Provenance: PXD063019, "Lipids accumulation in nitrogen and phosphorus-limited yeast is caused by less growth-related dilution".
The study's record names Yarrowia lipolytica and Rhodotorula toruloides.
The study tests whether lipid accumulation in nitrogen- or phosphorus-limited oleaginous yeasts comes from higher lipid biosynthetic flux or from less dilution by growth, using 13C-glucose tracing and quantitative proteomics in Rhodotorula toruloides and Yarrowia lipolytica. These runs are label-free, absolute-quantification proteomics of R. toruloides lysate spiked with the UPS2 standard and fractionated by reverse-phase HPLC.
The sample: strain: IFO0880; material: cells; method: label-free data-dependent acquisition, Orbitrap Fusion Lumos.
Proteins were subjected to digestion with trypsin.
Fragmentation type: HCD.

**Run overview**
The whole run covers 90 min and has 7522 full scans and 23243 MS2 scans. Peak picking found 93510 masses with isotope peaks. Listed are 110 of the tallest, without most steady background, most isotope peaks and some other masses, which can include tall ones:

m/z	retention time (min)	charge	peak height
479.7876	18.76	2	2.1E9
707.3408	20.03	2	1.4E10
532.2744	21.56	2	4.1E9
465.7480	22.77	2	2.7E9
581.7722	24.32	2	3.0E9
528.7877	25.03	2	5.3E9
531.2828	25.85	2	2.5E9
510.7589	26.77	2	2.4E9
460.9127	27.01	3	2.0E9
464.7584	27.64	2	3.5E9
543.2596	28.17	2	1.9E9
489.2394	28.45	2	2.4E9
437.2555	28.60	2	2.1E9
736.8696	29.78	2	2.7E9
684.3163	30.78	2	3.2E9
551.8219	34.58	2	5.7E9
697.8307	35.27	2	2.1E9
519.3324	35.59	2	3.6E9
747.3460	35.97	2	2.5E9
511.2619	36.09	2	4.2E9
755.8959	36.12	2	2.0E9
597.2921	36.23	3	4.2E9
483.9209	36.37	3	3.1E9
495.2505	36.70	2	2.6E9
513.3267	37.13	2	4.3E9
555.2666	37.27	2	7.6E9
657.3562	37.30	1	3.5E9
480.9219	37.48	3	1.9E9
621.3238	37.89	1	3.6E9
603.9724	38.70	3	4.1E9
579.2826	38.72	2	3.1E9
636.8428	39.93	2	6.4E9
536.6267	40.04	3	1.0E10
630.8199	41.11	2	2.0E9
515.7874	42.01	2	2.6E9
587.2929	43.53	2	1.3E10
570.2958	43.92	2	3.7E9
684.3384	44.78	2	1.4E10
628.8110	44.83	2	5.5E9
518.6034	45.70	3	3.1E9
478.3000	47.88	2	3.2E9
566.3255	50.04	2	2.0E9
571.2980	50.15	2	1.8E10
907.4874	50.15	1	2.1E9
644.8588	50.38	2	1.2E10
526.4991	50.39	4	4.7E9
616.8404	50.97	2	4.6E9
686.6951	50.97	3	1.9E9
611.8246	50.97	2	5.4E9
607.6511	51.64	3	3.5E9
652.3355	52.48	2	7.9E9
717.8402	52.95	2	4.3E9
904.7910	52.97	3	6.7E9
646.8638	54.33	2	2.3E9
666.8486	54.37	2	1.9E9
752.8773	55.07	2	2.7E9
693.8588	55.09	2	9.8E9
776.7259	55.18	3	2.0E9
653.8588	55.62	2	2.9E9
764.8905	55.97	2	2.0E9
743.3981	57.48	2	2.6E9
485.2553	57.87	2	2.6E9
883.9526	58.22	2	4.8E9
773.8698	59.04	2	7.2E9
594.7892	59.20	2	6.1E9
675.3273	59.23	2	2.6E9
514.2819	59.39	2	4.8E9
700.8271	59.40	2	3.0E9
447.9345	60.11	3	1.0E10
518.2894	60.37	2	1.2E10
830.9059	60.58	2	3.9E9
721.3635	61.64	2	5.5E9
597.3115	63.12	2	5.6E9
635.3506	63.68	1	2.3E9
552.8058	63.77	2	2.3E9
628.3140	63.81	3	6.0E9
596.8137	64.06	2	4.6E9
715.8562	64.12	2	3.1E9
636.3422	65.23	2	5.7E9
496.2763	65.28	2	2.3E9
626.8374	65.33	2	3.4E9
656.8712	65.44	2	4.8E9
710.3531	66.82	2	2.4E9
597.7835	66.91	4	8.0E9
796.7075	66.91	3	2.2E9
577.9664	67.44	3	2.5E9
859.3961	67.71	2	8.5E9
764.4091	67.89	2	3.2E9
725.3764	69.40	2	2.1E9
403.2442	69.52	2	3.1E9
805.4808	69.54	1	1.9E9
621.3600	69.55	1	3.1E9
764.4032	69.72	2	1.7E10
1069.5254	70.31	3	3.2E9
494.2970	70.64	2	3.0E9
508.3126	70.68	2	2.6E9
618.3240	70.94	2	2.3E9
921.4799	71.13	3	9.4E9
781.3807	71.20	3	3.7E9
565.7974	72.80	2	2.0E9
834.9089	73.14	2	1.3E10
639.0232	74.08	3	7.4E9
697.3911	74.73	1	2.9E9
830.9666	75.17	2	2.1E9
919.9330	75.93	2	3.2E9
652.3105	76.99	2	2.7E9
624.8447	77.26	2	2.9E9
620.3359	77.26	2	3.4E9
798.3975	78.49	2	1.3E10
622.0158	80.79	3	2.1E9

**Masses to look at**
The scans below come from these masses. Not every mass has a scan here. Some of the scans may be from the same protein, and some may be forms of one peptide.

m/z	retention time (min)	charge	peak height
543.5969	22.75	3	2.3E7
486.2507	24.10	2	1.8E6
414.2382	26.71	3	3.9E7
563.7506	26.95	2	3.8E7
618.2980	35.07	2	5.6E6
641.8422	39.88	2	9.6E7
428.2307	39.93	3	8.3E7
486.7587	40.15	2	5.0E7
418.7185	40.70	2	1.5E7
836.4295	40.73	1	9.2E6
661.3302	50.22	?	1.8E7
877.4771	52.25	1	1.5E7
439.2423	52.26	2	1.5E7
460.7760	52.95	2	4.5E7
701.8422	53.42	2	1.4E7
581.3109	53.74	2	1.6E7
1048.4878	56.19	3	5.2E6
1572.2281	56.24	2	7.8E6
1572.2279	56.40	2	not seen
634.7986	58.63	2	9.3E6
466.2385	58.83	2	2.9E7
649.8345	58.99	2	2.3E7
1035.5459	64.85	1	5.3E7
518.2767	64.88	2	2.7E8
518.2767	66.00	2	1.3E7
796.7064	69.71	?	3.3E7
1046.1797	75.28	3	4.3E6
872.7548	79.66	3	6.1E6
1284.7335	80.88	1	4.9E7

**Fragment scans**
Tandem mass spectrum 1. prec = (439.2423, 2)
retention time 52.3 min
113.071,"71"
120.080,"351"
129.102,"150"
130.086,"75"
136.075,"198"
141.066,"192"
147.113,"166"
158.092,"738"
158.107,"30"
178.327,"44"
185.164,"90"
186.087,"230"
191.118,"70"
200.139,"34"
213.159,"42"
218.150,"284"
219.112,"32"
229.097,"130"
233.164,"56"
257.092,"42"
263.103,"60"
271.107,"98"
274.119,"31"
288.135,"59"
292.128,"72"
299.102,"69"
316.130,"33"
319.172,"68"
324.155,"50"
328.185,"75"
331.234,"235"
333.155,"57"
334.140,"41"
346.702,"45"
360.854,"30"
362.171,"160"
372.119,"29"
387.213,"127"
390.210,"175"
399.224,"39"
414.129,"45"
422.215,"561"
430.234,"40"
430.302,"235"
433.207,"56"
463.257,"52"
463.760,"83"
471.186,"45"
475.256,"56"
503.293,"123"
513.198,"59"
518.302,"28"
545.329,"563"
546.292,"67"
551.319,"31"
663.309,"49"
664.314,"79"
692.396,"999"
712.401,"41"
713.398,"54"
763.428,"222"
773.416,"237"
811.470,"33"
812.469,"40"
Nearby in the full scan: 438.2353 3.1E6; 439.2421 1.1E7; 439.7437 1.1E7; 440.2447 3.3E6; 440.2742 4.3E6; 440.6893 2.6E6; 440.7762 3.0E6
Explained peaks:
y1	147.11
y2	218.15
y3	331.23
y4	430.30
y5	545.33
y6	692.40
y6²⁺	346.70
y7	763.43
b2	186.09
b3	333.16
y1-H2O	129.10
y1-NH3	130.09
y2-H2O	200.14
b3-NH3	316.13
a2	158.09
precursor-H2O²⁺	430.23
VL-CO internal	185.16
AF-CO internal	191.12
VL internal	213.16
AF internal	219.11
FD internal	263.10
DVL internal	328.19
AFD internal	334.14
FDV internal	362.17
DVLA internal	399.22
AFDV internal	433.21
FDVL internal	475.26
Imm-F	120.08
Interpretation: NAFDVLAK
Posterior probability: 99%

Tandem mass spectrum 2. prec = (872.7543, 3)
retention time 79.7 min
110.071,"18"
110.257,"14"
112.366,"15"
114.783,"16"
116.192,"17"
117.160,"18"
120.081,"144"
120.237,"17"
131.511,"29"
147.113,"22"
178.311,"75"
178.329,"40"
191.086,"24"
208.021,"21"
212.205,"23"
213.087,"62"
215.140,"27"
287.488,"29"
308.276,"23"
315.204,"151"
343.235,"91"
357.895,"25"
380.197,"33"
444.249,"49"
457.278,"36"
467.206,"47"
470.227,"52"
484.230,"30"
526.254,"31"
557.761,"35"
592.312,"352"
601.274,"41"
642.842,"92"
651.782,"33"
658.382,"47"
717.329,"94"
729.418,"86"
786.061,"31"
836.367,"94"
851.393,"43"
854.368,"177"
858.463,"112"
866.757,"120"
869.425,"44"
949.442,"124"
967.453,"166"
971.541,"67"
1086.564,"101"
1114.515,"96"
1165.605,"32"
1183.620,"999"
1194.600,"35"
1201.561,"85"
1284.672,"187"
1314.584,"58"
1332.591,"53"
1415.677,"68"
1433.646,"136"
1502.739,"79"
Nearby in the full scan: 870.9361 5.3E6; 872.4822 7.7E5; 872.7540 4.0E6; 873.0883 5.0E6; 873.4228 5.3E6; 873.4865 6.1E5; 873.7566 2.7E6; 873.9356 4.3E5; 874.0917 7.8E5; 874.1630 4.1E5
Explained peaks:
y1	147.11
y3	315.20
y4	444.25
y6	658.38
y7	729.42
y8	858.46
y9	971.54
y10	1086.56
y11	1183.62
y11²⁺	592.31
y12	1284.67
y12²⁺	642.84
y14	1502.74
b3	380.20
b8	854.37
b9	967.45
b9²⁺	484.23
b10	1114.52
b10²⁺	557.76
b11	1201.56
b11²⁺	601.27
b12	1332.59
b13	1433.65
b13²⁺	717.33
y11-H2O	1165.61
b8-H2O	836.37
b9-H2O	949.44
b12-H2O	1314.58
a2	215.14
precursor-H2O³⁺	866.76
PD internal	213.09
PDIEA internal	526.25
Imm-H	110.07
Imm-F	120.08
Interpretation: IEHASDNSIFSMTPDIEATIEPAK
Posterior probability: 99%

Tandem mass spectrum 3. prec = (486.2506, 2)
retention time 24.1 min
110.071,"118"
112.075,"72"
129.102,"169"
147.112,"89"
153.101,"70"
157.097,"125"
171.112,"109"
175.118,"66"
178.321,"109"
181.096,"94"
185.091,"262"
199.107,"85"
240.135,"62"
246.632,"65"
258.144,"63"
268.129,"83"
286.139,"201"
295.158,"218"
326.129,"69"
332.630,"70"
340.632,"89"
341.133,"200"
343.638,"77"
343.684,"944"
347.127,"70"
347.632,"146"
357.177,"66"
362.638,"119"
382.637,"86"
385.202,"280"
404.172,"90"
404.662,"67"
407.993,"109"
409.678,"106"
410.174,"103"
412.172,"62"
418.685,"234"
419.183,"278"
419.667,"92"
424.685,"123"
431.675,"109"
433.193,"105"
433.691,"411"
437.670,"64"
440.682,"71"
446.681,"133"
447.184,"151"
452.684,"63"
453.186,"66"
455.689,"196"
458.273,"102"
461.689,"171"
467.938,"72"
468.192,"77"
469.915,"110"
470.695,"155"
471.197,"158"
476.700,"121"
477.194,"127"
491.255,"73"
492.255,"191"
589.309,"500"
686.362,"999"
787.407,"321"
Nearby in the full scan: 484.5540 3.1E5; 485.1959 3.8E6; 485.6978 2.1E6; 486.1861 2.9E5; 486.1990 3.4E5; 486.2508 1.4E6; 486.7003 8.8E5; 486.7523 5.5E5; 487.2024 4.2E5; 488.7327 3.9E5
Explained peaks:
y1	175.12
y4	492.26
y4²⁺	246.63
y5	589.31
y5²⁺	295.16
y6	686.36
y6²⁺	343.68
y7	787.41
b2	185.09
b3	286.14
y7-H2O²⁺	385.20
b3-H2O	268.13
a2	157.10
a3	258.14
PT-CO internal	171.11
PT-H2O internal	181.10
PT internal	199.11
Interpretation: SPTPPPYGR
Posterior probability: 80%
Also possible: anything else [20%]

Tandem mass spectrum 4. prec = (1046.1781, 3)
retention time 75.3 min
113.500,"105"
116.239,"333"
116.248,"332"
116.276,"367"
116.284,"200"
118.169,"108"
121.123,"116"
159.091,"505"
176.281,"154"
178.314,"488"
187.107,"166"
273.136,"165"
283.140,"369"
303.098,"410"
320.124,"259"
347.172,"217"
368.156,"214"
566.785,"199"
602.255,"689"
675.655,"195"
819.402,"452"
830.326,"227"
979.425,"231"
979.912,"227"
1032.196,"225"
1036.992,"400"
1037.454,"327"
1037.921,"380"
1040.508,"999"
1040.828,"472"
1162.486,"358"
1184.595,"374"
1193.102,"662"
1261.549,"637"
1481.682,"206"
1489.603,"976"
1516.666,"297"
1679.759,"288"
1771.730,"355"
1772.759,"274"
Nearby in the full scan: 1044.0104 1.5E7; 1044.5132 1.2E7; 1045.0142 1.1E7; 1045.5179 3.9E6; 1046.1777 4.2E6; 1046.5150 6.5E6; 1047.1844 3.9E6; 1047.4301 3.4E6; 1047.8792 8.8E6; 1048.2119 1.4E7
Explained peaks: no assignments
Interpretation: none found

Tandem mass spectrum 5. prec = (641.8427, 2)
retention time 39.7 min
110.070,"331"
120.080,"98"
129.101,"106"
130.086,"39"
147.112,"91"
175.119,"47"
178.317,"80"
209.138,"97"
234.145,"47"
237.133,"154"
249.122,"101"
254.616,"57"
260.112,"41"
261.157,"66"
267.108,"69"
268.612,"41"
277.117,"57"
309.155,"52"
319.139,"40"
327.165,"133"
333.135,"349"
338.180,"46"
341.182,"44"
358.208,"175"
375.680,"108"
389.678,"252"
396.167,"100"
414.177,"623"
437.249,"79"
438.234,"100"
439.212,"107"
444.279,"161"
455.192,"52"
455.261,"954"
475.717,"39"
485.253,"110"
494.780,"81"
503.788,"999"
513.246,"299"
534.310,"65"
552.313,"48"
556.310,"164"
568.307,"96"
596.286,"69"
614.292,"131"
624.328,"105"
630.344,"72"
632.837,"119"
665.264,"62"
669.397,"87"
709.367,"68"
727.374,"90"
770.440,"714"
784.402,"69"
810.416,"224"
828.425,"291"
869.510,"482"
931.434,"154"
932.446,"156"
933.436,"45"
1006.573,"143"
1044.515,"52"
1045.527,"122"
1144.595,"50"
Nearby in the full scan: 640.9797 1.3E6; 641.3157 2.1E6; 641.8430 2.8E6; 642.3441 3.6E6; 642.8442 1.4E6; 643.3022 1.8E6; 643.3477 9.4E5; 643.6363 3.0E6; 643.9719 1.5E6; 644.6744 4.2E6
Explained peaks:
y1	147.11
y2	261.16
y3	358.21
y4	455.26
y5	556.31
y6	669.40
y7	770.44
y8	869.51
y9	1006.57
y9²⁺	503.79
y10²⁺	568.31
b2	277.12
b3	414.18
b4	513.25
b5	614.29
b6	727.37
b7	828.43
y1-H2O	129.10
y1-NH3	130.09
y3-NH3	341.18
y4-H2O	437.25
y4-NH3	438.23
y9-H2O²⁺	494.78
b3-H2O	396.17
b5-H2O	596.29
b6-H2O	709.37
b7-H2O	810.42
a2	249.12
a4	485.25
precursor-H2O²⁺	632.84
HV-CO internal	209.14
HV internal	237.13
EH internal	267.11
PPN internal	309.16
HVT internal	338.18
Imm-H	110.07
Imm-F	120.08
Interpretation: FEHVTLTPPNK
Posterior probability: 99%

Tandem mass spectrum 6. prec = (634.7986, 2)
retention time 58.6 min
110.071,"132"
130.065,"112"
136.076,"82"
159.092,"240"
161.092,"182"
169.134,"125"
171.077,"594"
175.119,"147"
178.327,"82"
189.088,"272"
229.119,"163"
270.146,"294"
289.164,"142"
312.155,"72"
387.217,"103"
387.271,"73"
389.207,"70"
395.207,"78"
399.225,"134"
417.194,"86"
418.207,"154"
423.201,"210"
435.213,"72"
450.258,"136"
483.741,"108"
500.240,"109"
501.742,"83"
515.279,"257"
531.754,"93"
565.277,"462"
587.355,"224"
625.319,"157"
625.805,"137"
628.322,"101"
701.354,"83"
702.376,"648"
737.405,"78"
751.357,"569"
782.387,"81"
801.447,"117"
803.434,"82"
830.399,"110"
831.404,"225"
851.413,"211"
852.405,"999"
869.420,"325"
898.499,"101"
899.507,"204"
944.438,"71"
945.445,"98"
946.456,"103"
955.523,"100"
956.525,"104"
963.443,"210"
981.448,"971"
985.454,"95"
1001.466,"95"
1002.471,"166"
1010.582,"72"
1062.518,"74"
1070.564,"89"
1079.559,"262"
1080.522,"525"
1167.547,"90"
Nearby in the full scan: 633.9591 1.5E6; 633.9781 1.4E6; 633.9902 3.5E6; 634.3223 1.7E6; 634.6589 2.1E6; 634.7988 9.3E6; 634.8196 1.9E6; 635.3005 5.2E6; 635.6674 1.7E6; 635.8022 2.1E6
Explained peaks:
y1	175.12
y2	289.16
y3	418.21
y4	565.28
y5	751.36
y6	852.41
y7	981.45
y8	1080.52
y9	1167.55
b2	189.09
b4	417.19
y7-H2O	963.44
y8-H2O	1062.52
y8-H2O²⁺	531.75
b2-H2O	171.08
b3-H2O	270.15
b5-H2O	500.24
a2	161.09
a4	389.21
precursor-H2O²⁺	625.81
VE internal	229.12
Imm-W	159.09
Interpretation: TSVETWFENR
Posterior probability: 99%

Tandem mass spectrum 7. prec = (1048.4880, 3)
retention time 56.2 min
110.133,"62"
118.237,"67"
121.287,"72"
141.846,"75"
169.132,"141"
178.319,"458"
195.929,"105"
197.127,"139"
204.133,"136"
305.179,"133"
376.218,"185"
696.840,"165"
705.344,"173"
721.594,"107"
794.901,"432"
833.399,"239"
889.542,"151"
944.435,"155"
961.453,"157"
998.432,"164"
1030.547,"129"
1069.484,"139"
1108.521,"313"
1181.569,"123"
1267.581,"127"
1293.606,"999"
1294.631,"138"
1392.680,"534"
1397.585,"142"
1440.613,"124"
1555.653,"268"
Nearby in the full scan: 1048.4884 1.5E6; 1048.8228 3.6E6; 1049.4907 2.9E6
Explained peaks:
y2	204.13
y3	305.18
y4	376.22
y7	705.34
y8	833.40
y9	961.45
y10	1108.52
y12	1293.61
y13	1392.68
y13²⁺	696.84
y15²⁺	794.90
b13	1069.48
b18	1440.61
b19	1555.65
y9-NH3	944.44
PV-CO internal	169.13
PV internal	197.13
Interpretation: ASPAATGAEGGQAAGGEGDPVVGQFQQEAEATGK
Posterior probability: 90%

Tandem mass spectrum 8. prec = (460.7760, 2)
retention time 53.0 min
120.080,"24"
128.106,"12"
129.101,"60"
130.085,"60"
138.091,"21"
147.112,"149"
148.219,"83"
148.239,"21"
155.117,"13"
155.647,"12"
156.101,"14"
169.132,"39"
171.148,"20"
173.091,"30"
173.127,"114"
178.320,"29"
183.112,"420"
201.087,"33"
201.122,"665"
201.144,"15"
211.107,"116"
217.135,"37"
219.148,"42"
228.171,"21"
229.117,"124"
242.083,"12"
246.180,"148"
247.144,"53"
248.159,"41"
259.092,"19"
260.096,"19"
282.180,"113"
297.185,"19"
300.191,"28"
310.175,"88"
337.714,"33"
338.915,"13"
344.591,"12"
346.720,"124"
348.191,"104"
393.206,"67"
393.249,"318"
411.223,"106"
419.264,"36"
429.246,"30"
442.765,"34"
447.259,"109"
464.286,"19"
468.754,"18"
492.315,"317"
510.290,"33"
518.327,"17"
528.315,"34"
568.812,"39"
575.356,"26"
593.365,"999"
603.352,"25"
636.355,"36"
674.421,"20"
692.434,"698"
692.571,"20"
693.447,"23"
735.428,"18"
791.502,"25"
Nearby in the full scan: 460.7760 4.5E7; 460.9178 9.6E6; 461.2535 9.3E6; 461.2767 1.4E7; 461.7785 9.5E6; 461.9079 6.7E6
Explained peaks:
y1	147.11
y2	246.18
y3	393.25
y4	492.32
y5	593.37
y5²⁺	297.19
y6	692.43
y6²⁺	346.72
y7	791.50
b2	229.12
y1-H2O	129.10
y1-NH3	130.09
y2-H2O	228.17
y5-H2O	575.36
y6-H2O	674.42
y6-H2O²⁺	337.71
b2-H2O	211.11
b3-H2O	310.18
b4-H2O	411.22
b5-H2O	510.29
a2	201.12
a3	300.19
VF-CO internal	219.15
VF internal	247.14
TVF internal	348.19
VTVF internal	447.26
Imm-F	120.08
Interpretation: EVVTVFVK
Posterior probability: 99%

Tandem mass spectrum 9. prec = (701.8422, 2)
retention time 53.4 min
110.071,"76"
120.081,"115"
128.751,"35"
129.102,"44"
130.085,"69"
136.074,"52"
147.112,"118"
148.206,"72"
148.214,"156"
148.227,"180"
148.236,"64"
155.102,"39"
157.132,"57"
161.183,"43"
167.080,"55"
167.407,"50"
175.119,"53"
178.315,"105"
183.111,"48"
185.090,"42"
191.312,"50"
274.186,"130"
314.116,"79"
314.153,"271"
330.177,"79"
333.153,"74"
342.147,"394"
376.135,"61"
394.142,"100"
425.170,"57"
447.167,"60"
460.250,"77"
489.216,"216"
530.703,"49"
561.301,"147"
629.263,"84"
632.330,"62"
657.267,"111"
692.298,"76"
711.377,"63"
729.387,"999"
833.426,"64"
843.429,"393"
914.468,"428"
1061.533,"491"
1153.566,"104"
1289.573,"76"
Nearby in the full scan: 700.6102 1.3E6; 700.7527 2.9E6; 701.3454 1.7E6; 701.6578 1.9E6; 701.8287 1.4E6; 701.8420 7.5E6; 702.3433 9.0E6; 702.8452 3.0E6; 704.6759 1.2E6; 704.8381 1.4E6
Explained peaks:
y1	147.11
y4	460.25
y5	561.30
y6	632.33
y7	729.39
y8	843.43
y9	914.47
y10	1061.53
b2	342.15
b3	489.22
y1-H2O	129.10
y1-NH3	130.09
y7-H2O	711.38
b5-NH3	657.27
a2	314.15
FAN internal	333.15
C[+125.0477]FA internal	447.17
Imm-F	120.08
Interpretation: LC[+125.0477]FANPATGQQK
Posterior probability: 99%

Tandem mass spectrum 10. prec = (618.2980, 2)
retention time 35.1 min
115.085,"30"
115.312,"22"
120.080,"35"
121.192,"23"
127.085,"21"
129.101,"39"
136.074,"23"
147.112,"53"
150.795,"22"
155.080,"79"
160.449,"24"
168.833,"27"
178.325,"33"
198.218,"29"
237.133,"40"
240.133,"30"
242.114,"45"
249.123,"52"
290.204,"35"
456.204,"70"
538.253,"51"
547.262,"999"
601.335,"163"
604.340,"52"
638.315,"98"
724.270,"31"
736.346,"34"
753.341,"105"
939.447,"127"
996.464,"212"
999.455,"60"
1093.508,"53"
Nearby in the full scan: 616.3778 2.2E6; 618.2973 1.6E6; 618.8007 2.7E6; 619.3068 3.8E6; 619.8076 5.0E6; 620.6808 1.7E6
Explained peaks:
y1	147.11
y6	638.32
y7	753.34
y9	939.45
y10	996.46
y11	1093.51
y11²⁺	547.26
b3	240.13
y1-H2O	129.10
y11-H2O²⁺	538.25
a2	115.09
PG-CO internal	127.09
PG internal	155.08
PGS internal	242.11
FT internal	249.12
Imm-F	120.08
Interpretation: AAPGSVDGFTGEK
Posterior probability: 99%

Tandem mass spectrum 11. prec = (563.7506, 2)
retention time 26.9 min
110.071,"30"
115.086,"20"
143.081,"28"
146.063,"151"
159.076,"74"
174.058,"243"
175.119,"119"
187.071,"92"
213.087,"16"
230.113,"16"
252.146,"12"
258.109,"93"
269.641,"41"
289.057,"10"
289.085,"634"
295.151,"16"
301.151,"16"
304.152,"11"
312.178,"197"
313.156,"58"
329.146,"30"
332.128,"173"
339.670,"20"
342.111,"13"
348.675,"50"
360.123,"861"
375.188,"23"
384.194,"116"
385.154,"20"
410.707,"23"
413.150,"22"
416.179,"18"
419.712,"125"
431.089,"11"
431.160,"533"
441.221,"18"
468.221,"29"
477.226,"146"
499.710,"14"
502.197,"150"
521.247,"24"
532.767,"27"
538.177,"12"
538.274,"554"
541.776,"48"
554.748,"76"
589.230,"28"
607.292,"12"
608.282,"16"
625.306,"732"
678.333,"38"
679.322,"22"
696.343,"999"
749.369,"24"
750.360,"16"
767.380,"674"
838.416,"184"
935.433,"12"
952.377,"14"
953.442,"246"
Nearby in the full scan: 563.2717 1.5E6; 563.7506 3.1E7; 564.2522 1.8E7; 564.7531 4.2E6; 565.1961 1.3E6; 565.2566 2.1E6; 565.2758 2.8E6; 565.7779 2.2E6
Explained peaks:
y1	175.12
y2	312.18
y3	441.22
y4	538.27
y5	625.31
y5²⁺	313.16
y6	696.34
y6²⁺	348.68
y7	767.38
y7²⁺	384.19
y8	838.42
y8²⁺	419.71
y9	953.44
y9²⁺	477.23
b1	174.06
b2	289.09
b3	360.12
b4	431.16
b5	502.20
b6	589.23
b9	952.38
y2-NH3	295.15
y4-NH3	521.25
y5-H2O	607.29
y5-NH3	608.28
y5-H2O²⁺	304.15
y6-H2O	678.33
y6-NH3	679.32
y6-H2O²⁺	339.67
y7-H2O	749.37
y7-NH3	750.36
y7-H2O²⁺	375.19
y8-H2O²⁺	410.71
y9-H2O	935.43
y9-H2O²⁺	468.22
b3-H2O	342.11
b4-H2O	413.15
a1	146.06
a3	332.13
precursor-H2O²⁺	554.75
AA-CO internal	115.09
AA internal	143.08
AS internal	159.08
DA internal	187.07
AAS internal	230.11
DAA internal	258.11
AAAS internal	301.15
DAAA internal	329.15
Imm-H	110.07
Interpretation: [+42.0106]-MDAAASPEHR
Posterior probability: 99%

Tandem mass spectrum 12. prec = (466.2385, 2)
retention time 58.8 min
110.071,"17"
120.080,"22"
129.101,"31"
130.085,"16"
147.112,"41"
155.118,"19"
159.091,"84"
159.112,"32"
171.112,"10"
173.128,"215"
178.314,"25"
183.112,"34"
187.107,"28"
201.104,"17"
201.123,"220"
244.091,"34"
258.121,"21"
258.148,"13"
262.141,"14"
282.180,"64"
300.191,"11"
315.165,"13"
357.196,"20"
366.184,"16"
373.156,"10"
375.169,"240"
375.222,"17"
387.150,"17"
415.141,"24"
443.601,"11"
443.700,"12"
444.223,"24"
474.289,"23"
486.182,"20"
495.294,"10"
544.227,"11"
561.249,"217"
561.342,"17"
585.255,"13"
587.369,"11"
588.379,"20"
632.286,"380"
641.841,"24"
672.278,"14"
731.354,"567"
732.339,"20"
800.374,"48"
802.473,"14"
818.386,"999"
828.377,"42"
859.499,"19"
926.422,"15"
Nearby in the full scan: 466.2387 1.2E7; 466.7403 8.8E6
Explained peaks:
y1	147.11
y2	375.17
y3	561.25
y4	632.29
y5	731.35
y5²⁺	366.18
y6	818.39
b2	201.12
b3	300.19
y1-H2O	129.10
y1-NH3	130.09
y3-NH3	544.23
y6-H2O	800.37
b2-H2O	183.11
b3-H2O	282.18
a2	173.13
SV-CO internal	159.11
VA internal	171.11
SV internal	187.11
AW internal	258.12
WC[+125.0477]-CO internal	387.15
WC[+125.0477] internal	415.14
SVAW internal	444.22
AWC[+125.0477] internal	486.18
Imm-W	159.09
Interpretation: ISVAWC[+125.0477]K
Posterior probability: 99%

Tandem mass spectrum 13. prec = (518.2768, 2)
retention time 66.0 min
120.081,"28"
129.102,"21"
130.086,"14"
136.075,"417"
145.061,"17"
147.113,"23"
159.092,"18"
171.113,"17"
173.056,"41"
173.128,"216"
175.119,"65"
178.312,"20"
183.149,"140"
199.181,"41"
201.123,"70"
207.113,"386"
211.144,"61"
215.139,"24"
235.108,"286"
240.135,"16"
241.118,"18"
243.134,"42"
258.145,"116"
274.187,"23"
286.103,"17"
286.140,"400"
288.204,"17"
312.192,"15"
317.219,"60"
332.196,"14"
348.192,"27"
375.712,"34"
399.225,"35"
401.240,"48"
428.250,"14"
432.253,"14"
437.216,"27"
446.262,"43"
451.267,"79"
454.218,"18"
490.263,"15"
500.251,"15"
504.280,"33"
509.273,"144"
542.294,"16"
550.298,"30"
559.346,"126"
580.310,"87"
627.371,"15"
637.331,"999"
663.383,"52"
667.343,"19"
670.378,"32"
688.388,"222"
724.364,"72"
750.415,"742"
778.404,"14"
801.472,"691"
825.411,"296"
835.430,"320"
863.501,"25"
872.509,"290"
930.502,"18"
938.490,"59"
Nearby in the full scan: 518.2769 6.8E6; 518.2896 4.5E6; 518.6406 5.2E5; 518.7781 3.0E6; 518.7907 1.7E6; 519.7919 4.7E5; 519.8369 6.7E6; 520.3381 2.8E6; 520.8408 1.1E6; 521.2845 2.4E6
Explained peaks:
y1	175.12
y3	437.22
y4	550.30
y5	663.38
y5²⁺	332.20
y6	778.40
y7	835.43
b2	201.12
b3	258.15
b3-H2O	240.14
a2	173.13
precursor-H2O²⁺	509.27
Imm-F	120.08
Interpretation: TVGDLLFDR
Posterior probability: 98%
Looks chimeric with: YALELEGLK/2 at m/z 518.29, with y1 147.11, b2 235.11, y3 317.22, b3 348.19, y4 446.26, y5 559.35, y6 688.39, y7 801.47, y8 872.51

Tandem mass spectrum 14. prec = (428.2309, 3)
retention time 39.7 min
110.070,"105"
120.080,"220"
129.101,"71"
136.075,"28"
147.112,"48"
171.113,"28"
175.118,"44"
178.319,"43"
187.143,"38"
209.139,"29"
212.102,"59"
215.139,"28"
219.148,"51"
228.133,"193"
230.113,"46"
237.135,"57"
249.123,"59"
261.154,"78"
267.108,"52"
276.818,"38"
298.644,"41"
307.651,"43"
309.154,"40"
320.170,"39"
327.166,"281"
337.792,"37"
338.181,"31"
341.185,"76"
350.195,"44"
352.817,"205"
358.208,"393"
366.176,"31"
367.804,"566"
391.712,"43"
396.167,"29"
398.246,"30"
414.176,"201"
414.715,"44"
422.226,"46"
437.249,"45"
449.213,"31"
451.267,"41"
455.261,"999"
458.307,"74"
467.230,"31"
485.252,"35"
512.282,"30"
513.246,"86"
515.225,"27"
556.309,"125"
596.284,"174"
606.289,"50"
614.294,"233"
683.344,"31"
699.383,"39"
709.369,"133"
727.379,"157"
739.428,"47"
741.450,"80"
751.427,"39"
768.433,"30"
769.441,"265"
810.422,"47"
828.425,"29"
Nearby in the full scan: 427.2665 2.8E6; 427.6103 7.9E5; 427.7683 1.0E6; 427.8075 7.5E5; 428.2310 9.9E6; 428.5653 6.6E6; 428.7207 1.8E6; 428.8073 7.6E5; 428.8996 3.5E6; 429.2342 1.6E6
Same neutral mass as scan 5, in a different charge state and at about the same time. Shared peaks include scan 5's b5, b6, b7, y1, y2, y3, y4 and y5.
Explained peaks:
y1	147.11
y2	261.15
y3	358.21
y4	455.26
y4²⁺	228.13
y5	556.31
b3	414.18
b4	513.25
b5	614.29
b5²⁺	307.65
b6	727.38
b7	828.43
b7²⁺	414.72
y1-H2O	129.10
y3-NH3	341.19
y4-H2O	437.25
b3-H2O	396.17
b5-H2O	596.28
b5-H2O²⁺	298.64
b6-H2O	709.37
b7-H2O	810.42
a2	249.12
a4	485.25
a6	699.38
precursor-H2O³⁺	422.23
TL-CO internal	187.14
HV-CO internal	209.14
PN internal	212.10
TL internal	215.14
HV internal	237.14
EH internal	267.11
PPN internal	309.15
HVT-H2O internal	320.17
HVT internal	338.18
EHV internal	366.18
HVTL internal	451.27
Imm-H	110.07
Imm-F	120.08
Interpretation: FEHVTLTPPNK
Posterior probability: 99%

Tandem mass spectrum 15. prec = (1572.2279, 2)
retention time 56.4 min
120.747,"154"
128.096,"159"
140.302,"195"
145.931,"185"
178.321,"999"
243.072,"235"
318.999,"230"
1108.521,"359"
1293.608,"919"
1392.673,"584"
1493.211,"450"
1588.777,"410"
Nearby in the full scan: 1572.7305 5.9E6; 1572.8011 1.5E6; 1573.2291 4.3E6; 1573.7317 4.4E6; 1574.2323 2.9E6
The same neutral mass as scan 7, at another charge and at about the same time. Shared peaks include that scan's y10, y12 and y13.
Explained peaks:
y10	1108.52
y12	1293.61
y13	1392.67
y15	1588.78
y32²⁺	1493.21
Interpretation: ASPAATGAEGGQAAGGEGDPVVGQFQQEAEATGK
Posterior probability: 60%
Also possible: anything else [40%]

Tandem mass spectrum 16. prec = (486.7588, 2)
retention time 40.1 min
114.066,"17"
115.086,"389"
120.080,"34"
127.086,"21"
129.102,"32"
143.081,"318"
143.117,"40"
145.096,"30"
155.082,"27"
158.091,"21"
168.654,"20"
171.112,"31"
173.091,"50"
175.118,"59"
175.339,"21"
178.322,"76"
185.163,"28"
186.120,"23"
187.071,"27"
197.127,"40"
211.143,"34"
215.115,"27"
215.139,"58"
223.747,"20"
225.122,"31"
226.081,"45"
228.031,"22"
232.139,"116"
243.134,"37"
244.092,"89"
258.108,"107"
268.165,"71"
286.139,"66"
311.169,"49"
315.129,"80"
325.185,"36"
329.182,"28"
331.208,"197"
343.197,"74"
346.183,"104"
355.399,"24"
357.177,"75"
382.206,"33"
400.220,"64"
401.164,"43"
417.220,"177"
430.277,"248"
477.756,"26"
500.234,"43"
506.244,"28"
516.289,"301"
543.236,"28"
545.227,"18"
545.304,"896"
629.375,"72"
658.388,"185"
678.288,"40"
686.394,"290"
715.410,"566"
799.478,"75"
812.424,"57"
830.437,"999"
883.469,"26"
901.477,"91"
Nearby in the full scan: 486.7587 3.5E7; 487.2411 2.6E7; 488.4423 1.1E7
Explained peaks:
y1	175.12
y2	232.14
y3	331.21
y4	430.28
y5	545.30
y6	658.39
y7	715.41
y8	830.44
y9	901.48
b2	143.08
b3	258.11
b4	315.13
b6	543.24
y1-NH3	158.09
y2-NH3	215.12
y8-H2O	812.42
y9-H2O	883.47
a2	115.09
precursor-H2O²⁺	477.76
GL-CO internal	143.12
GL internal	171.11
AD internal	187.07
ADG internal	244.09
DGL internal	286.14
ADGL internal	357.18
DGLD internal	401.16
Interpretation: AADGLDVVGR
Posterior probability: 99%

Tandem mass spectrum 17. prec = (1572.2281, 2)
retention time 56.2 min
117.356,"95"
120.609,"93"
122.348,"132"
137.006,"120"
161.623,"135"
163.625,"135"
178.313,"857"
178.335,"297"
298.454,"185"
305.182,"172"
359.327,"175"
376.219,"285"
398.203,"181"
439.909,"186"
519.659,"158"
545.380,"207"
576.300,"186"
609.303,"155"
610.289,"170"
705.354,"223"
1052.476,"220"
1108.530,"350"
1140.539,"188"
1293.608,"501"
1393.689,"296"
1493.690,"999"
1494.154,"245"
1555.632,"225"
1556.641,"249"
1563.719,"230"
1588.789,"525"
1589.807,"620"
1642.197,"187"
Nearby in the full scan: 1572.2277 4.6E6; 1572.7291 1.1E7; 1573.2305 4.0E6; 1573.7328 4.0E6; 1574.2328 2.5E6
The same neutral mass as scan 7, in a different charge state and at about the same time. Shared peaks include that scan's y3, y4, y10 and y12.
Explained peaks:
y3	305.18
y4	376.22
y6	576.30
y10	1108.53
y12	1293.61
y15	1588.79
b5	398.20
b14	1140.54
b8-H2O	609.30
b13-NH3	1052.48
precursor-NH3²⁺	1563.72
Interpretation: ASPAATGAEGGQAAGGEGDPVVGQFQQEAEATGK
Posterior probability: 90%

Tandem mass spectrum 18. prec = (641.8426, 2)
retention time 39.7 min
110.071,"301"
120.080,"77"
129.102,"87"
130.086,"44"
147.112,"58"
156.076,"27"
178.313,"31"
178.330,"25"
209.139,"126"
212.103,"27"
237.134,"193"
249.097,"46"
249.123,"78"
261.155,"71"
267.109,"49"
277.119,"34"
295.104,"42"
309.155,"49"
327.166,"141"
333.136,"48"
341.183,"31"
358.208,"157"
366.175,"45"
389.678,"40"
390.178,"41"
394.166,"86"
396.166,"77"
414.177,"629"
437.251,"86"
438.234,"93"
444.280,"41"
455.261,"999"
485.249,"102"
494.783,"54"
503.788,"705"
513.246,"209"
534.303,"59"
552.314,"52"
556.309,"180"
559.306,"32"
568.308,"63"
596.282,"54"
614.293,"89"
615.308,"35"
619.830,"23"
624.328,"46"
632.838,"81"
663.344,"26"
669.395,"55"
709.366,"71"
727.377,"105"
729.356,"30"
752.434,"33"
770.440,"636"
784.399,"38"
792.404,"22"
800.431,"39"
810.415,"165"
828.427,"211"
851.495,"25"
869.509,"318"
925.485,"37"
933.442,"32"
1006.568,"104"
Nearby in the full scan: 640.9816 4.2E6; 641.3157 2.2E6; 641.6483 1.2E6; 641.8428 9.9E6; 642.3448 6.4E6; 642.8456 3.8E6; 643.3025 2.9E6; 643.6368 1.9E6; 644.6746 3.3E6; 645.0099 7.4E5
Same precursor as scan 5 and at about the same time. Shared peaks include scan 5's y4, y5, y6, y7, y8, y9, y9²⁺ and y10²⁺.
Explained peaks:
y1	147.11
y2	261.16
y3	358.21
y4	455.26
y5	556.31
y6	669.40
y7	770.44
y8	869.51
y9	1006.57
y9²⁺	503.79
y10²⁺	568.31
b2	277.12
b3	414.18
b4	513.25
b5	614.29
b6	727.38
b7	828.43
b8	925.49
y1-H2O	129.10
y1-NH3	130.09
y3-NH3	341.18
y4-H2O	437.25
y4-NH3	438.23
y7-H2O	752.43
y8-H2O	851.50
y9-H2O²⁺	494.78
y10-H2O²⁺	559.31
b3-H2O	396.17
b5-H2O	596.28
b6-H2O	709.37
b7-H2O	810.42
a2	249.12
a4	485.25
a7	800.43
precursor-H2O²⁺	632.84
HV-CO internal	209.14
PN internal	212.10
HV internal	237.13
EH-H2O internal	249.10
EH internal	267.11
PPN internal	309.16
EHV internal	366.18
Imm-H	110.07
Imm-F	120.08
Interpretation: FEHVTLTPPNK
Posterior probability: 99%

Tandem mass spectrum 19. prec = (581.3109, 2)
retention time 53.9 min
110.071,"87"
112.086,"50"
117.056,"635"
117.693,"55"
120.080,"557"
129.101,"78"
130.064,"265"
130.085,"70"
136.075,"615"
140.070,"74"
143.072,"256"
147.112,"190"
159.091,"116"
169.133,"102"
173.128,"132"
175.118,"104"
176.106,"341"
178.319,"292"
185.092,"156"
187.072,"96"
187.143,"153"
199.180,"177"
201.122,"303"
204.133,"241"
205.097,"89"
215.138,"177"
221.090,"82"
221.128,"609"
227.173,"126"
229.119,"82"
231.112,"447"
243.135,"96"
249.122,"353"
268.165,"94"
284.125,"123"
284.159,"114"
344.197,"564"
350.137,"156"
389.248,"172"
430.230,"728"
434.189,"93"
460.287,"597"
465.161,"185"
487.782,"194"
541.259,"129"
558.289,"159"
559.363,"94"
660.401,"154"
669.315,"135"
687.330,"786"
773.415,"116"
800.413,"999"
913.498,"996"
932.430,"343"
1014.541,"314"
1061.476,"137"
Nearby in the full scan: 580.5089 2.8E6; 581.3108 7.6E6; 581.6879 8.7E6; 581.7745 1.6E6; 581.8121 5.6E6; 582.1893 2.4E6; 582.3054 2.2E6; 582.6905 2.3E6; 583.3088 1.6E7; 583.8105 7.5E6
Explained peaks:
y1	147.11
y2	204.13
y4	430.23
y5	558.29
y6	687.33
y7	800.41
y8	913.50
y9	1014.54
b2	249.12
y1-H2O	129.10
y1-NH3	130.09
y5-NH3	541.26
y6-H2O	669.32
b2-H2O	231.11
b3-H2O	344.20
a2	221.13
EG internal	187.07
TL-CO internal	187.14
LL-CO internal	199.18
TL internal	215.14
LL internal	227.17
LE internal	243.14
PEG internal	284.13
Imm-F	120.08
Interpretation: FTLLEQPEGK
Posterior probability: 99%

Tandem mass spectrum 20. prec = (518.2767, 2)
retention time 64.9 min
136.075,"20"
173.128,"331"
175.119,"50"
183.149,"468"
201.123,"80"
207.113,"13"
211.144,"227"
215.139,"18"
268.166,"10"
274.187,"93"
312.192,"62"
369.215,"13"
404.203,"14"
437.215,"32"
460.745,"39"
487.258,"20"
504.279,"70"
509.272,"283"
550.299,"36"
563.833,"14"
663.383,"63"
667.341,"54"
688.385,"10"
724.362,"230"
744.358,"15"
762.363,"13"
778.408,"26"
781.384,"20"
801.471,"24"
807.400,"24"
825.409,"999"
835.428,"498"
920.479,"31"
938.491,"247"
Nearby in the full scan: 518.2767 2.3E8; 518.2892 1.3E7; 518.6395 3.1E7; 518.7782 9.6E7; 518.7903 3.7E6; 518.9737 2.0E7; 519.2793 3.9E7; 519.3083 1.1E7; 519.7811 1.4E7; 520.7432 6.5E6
Same precursor as scan 13. Shared peaks include that scan's b2, y1, y3, y4, y5, y6 and y7.
Explained peaks:
y1	175.12
y3	437.22
y4	550.30
y5	663.38
y6	778.41
y7	835.43
b2	201.12
a2	173.13
precursor-H2O²⁺	509.27
Interpretation: TVGDLLFDR
Posterior probability: 99%

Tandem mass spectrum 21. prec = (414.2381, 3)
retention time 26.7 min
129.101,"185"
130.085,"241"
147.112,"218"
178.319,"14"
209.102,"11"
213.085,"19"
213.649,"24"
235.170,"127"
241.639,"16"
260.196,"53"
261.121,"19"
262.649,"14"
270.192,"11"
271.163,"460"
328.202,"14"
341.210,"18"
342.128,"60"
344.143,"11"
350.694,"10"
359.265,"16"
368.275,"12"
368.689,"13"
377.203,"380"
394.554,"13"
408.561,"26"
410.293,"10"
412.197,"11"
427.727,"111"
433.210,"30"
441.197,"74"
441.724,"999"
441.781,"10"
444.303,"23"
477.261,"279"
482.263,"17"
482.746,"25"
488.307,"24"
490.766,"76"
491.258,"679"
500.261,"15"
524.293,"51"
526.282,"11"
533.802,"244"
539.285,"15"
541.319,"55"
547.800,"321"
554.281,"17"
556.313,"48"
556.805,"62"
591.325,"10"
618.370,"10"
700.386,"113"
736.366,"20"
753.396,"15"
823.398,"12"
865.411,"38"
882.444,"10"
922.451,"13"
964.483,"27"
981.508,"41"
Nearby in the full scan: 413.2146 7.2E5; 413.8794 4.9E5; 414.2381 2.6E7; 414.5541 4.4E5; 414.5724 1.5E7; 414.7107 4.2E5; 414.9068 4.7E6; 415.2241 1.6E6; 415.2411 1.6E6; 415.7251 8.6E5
Explained peaks:
y1	147.11
y2	260.20
y3	359.27
y4	488.31
y6	700.39
y6²⁺	350.69
b2	270.19
b3²⁺	213.65
b4	541.32
b4²⁺	271.16
b6	753.40
b6²⁺	377.20
b7	882.44
b7²⁺	441.72
b8	981.51
b8²⁺	491.26
b9²⁺	547.80
y1-H2O	129.10
y1-NH3	130.09
y9-H2O²⁺	533.80
b4-NH3	524.29
b4-NH3²⁺	262.65
b6-NH3	736.37
b6-NH3²⁺	368.69
b7-NH3	865.41
b7-NH3²⁺	433.21
b8-NH3	964.48
b8-NH3²⁺	482.75
b9-NH3²⁺	539.29
precursor-NH3³⁺	408.56
DP internal	213.09
PDE internal	342.13
DEV internal	344.14
PDEV internal	441.20
PDEVI internal	554.28
Interpretation: RLRDPDEVIK
Posterior probability: 99%

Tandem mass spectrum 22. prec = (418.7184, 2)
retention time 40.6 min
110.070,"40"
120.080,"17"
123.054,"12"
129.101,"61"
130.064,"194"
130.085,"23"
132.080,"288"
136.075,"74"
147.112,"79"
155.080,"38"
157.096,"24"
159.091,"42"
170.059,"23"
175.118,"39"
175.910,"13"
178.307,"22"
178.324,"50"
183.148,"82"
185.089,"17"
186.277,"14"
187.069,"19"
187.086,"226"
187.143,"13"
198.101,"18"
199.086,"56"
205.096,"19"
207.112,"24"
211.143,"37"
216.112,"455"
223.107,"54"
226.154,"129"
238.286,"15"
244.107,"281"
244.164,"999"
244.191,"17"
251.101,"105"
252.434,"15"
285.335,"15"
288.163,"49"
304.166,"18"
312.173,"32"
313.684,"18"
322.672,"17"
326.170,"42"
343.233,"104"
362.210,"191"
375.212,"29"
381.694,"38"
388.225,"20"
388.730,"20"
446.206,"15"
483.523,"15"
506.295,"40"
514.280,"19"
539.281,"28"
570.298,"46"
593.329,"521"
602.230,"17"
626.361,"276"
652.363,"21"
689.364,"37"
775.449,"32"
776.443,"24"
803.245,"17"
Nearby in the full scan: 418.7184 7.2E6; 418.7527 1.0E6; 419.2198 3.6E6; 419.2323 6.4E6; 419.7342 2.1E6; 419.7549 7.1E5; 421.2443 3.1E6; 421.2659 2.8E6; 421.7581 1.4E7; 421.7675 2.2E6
Explained peaks:
y1	147.11
y2	244.16
y3	343.23
y4	506.30
y5	593.33
b2	244.11
y1-H2O	129.10
y1-NH3	130.09
y2-H2O	226.15
y5-H2O²⁺	288.16
y6-NH3²⁺	381.69
a2	216.11
SY-CO internal	223.11
SY internal	251.10
Imm-Y	136.08
Imm-W	159.09
Interpretation: GWSYVPK
Posterior probability: 99%

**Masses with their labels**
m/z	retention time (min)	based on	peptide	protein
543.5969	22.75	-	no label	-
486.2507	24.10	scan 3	SPTPPPYGR (uncertain)	WW domain-containing protein (A0A2T0AE31), if the peptide is right
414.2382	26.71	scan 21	RLRDPDEVIK	WW domain-containing protein (A0A2T0AE31)
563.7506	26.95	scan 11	[+42.0106]-MDAAASPEHR	Integrase zinc-binding domain-containing protein (A0A0K3CFM6)
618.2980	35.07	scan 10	AAPGSVDGFTGEK	branched-chain-amino-acid transaminase (A0A2T0A8C0)
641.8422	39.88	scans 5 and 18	FEHVTLTPPNK	DNA topoisomerase I (A0A061B2D8)
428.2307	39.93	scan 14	FEHVTLTPPNK	DNA topoisomerase I (A0A061B2D8)
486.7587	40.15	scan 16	AADGLDVVGR	SEC7 domain-containing protein (A0A2T0A663)
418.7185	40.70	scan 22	GWSYVPK	Integrase zinc-binding domain-containing protein (A0A0K3CFM6)
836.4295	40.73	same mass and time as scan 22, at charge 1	GWSYVPK	Integrase zinc-binding domain-containing protein (A0A0K3CFM6)
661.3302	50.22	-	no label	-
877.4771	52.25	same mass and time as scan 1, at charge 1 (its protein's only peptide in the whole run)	NAFDVLAK	Proteophosphoglycan ppg4 (A0A2T0A476) (rests on one peptide)
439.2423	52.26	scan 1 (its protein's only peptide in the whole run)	NAFDVLAK	Proteophosphoglycan ppg4 (A0A2T0A476) (rests on one peptide)
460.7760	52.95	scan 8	EVVTVFVK	Integrase zinc-binding domain-containing protein (A0A0K3CFM6)
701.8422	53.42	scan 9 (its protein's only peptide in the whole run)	LC[+125.0477]FANPATGQQK	40S ribosomal protein S6 (A0A061BFS2) (rests on one peptide)
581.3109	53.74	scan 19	FTLLEQPEGK	Integrase zinc-binding domain-containing protein (A0A0K3CFM6)
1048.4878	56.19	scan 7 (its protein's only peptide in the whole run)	ASPAATGAEGGQAAGGEGDPVVGQFQQEAEATGK	BY PROTMAP: gi|472586702|gb|EMS24221.1| kinetochore protein Mis12/MTW1 [Rhodosporidium toruloides NP11] gi|647398115|emb|CDR41742.1| RHTO0S06e05336g1_1 [Rhodosporidium toruloides] (A0A0K3CFV3) (rests on one peptide)
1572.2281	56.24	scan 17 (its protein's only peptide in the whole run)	ASPAATGAEGGQAAGGEGDPVVGQFQQEAEATGK	BY PROTMAP: gi|472586702|gb|EMS24221.1| kinetochore protein Mis12/MTW1 [Rhodosporidium toruloides NP11] gi|647398115|emb|CDR41742.1| RHTO0S06e05336g1_1 [Rhodosporidium toruloides] (A0A0K3CFV3) (rests on one peptide)
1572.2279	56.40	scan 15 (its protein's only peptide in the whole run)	ASPAATGAEGGQAAGGEGDPVVGQFQQEAEATGK (uncertain)	BY PROTMAP: gi|472586702|gb|EMS24221.1| kinetochore protein Mis12/MTW1 [Rhodosporidium toruloides NP11] gi|647398115|emb|CDR41742.1| RHTO0S06e05336g1_1 [Rhodosporidium toruloides] (A0A0K3CFV3), if the peptide is right (rests on one peptide)
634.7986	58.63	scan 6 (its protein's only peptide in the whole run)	TSVETWFENR	TspO/MBR family-domain containing protein (A0A2T0A191) (rests on one peptide)
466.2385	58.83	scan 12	ISVAWC[+125.0477]K	DNA topoisomerase I (A0A061B2D8)
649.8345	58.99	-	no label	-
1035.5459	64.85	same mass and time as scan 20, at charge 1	TVGDLLFDR	DNA topoisomerase I (A0A061B2D8)
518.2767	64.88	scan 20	TVGDLLFDR	DNA topoisomerase I (A0A061B2D8)
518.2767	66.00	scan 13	TVGDLLFDR	DNA topoisomerase I (A0A061B2D8)
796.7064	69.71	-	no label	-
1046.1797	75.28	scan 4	no label	-
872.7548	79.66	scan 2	IEHASDNSIFSMTPDIEATIEPAK	SEC7 domain-containing protein (A0A2T0A663)
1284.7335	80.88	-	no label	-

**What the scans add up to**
- Scans 2 and 16: 2 peptides of SEC7 domain-containing protein (AAT19DRAFT_16261, A0A2T0A663). These scans cover residues 129-138 and 975-998 of its 1353 residues.
- Scans 5, 12, 13, 14, 18 and 20: 3 peptides of DNA topoisomerase I (RHTO0S_06e06898g, A0A061B2D8). These scans cover residues 582-592, 628-636 and 871-877 of its 907 residues.
- Scans 8, 11, 19 and 22: 4 peptides of Integrase zinc-binding domain-containing protein (FGENESH: predicted gene_3.318, A0A0K3CFM6). These scans cover residues 1-10, 342-351 and 392-406 of its 643 residues.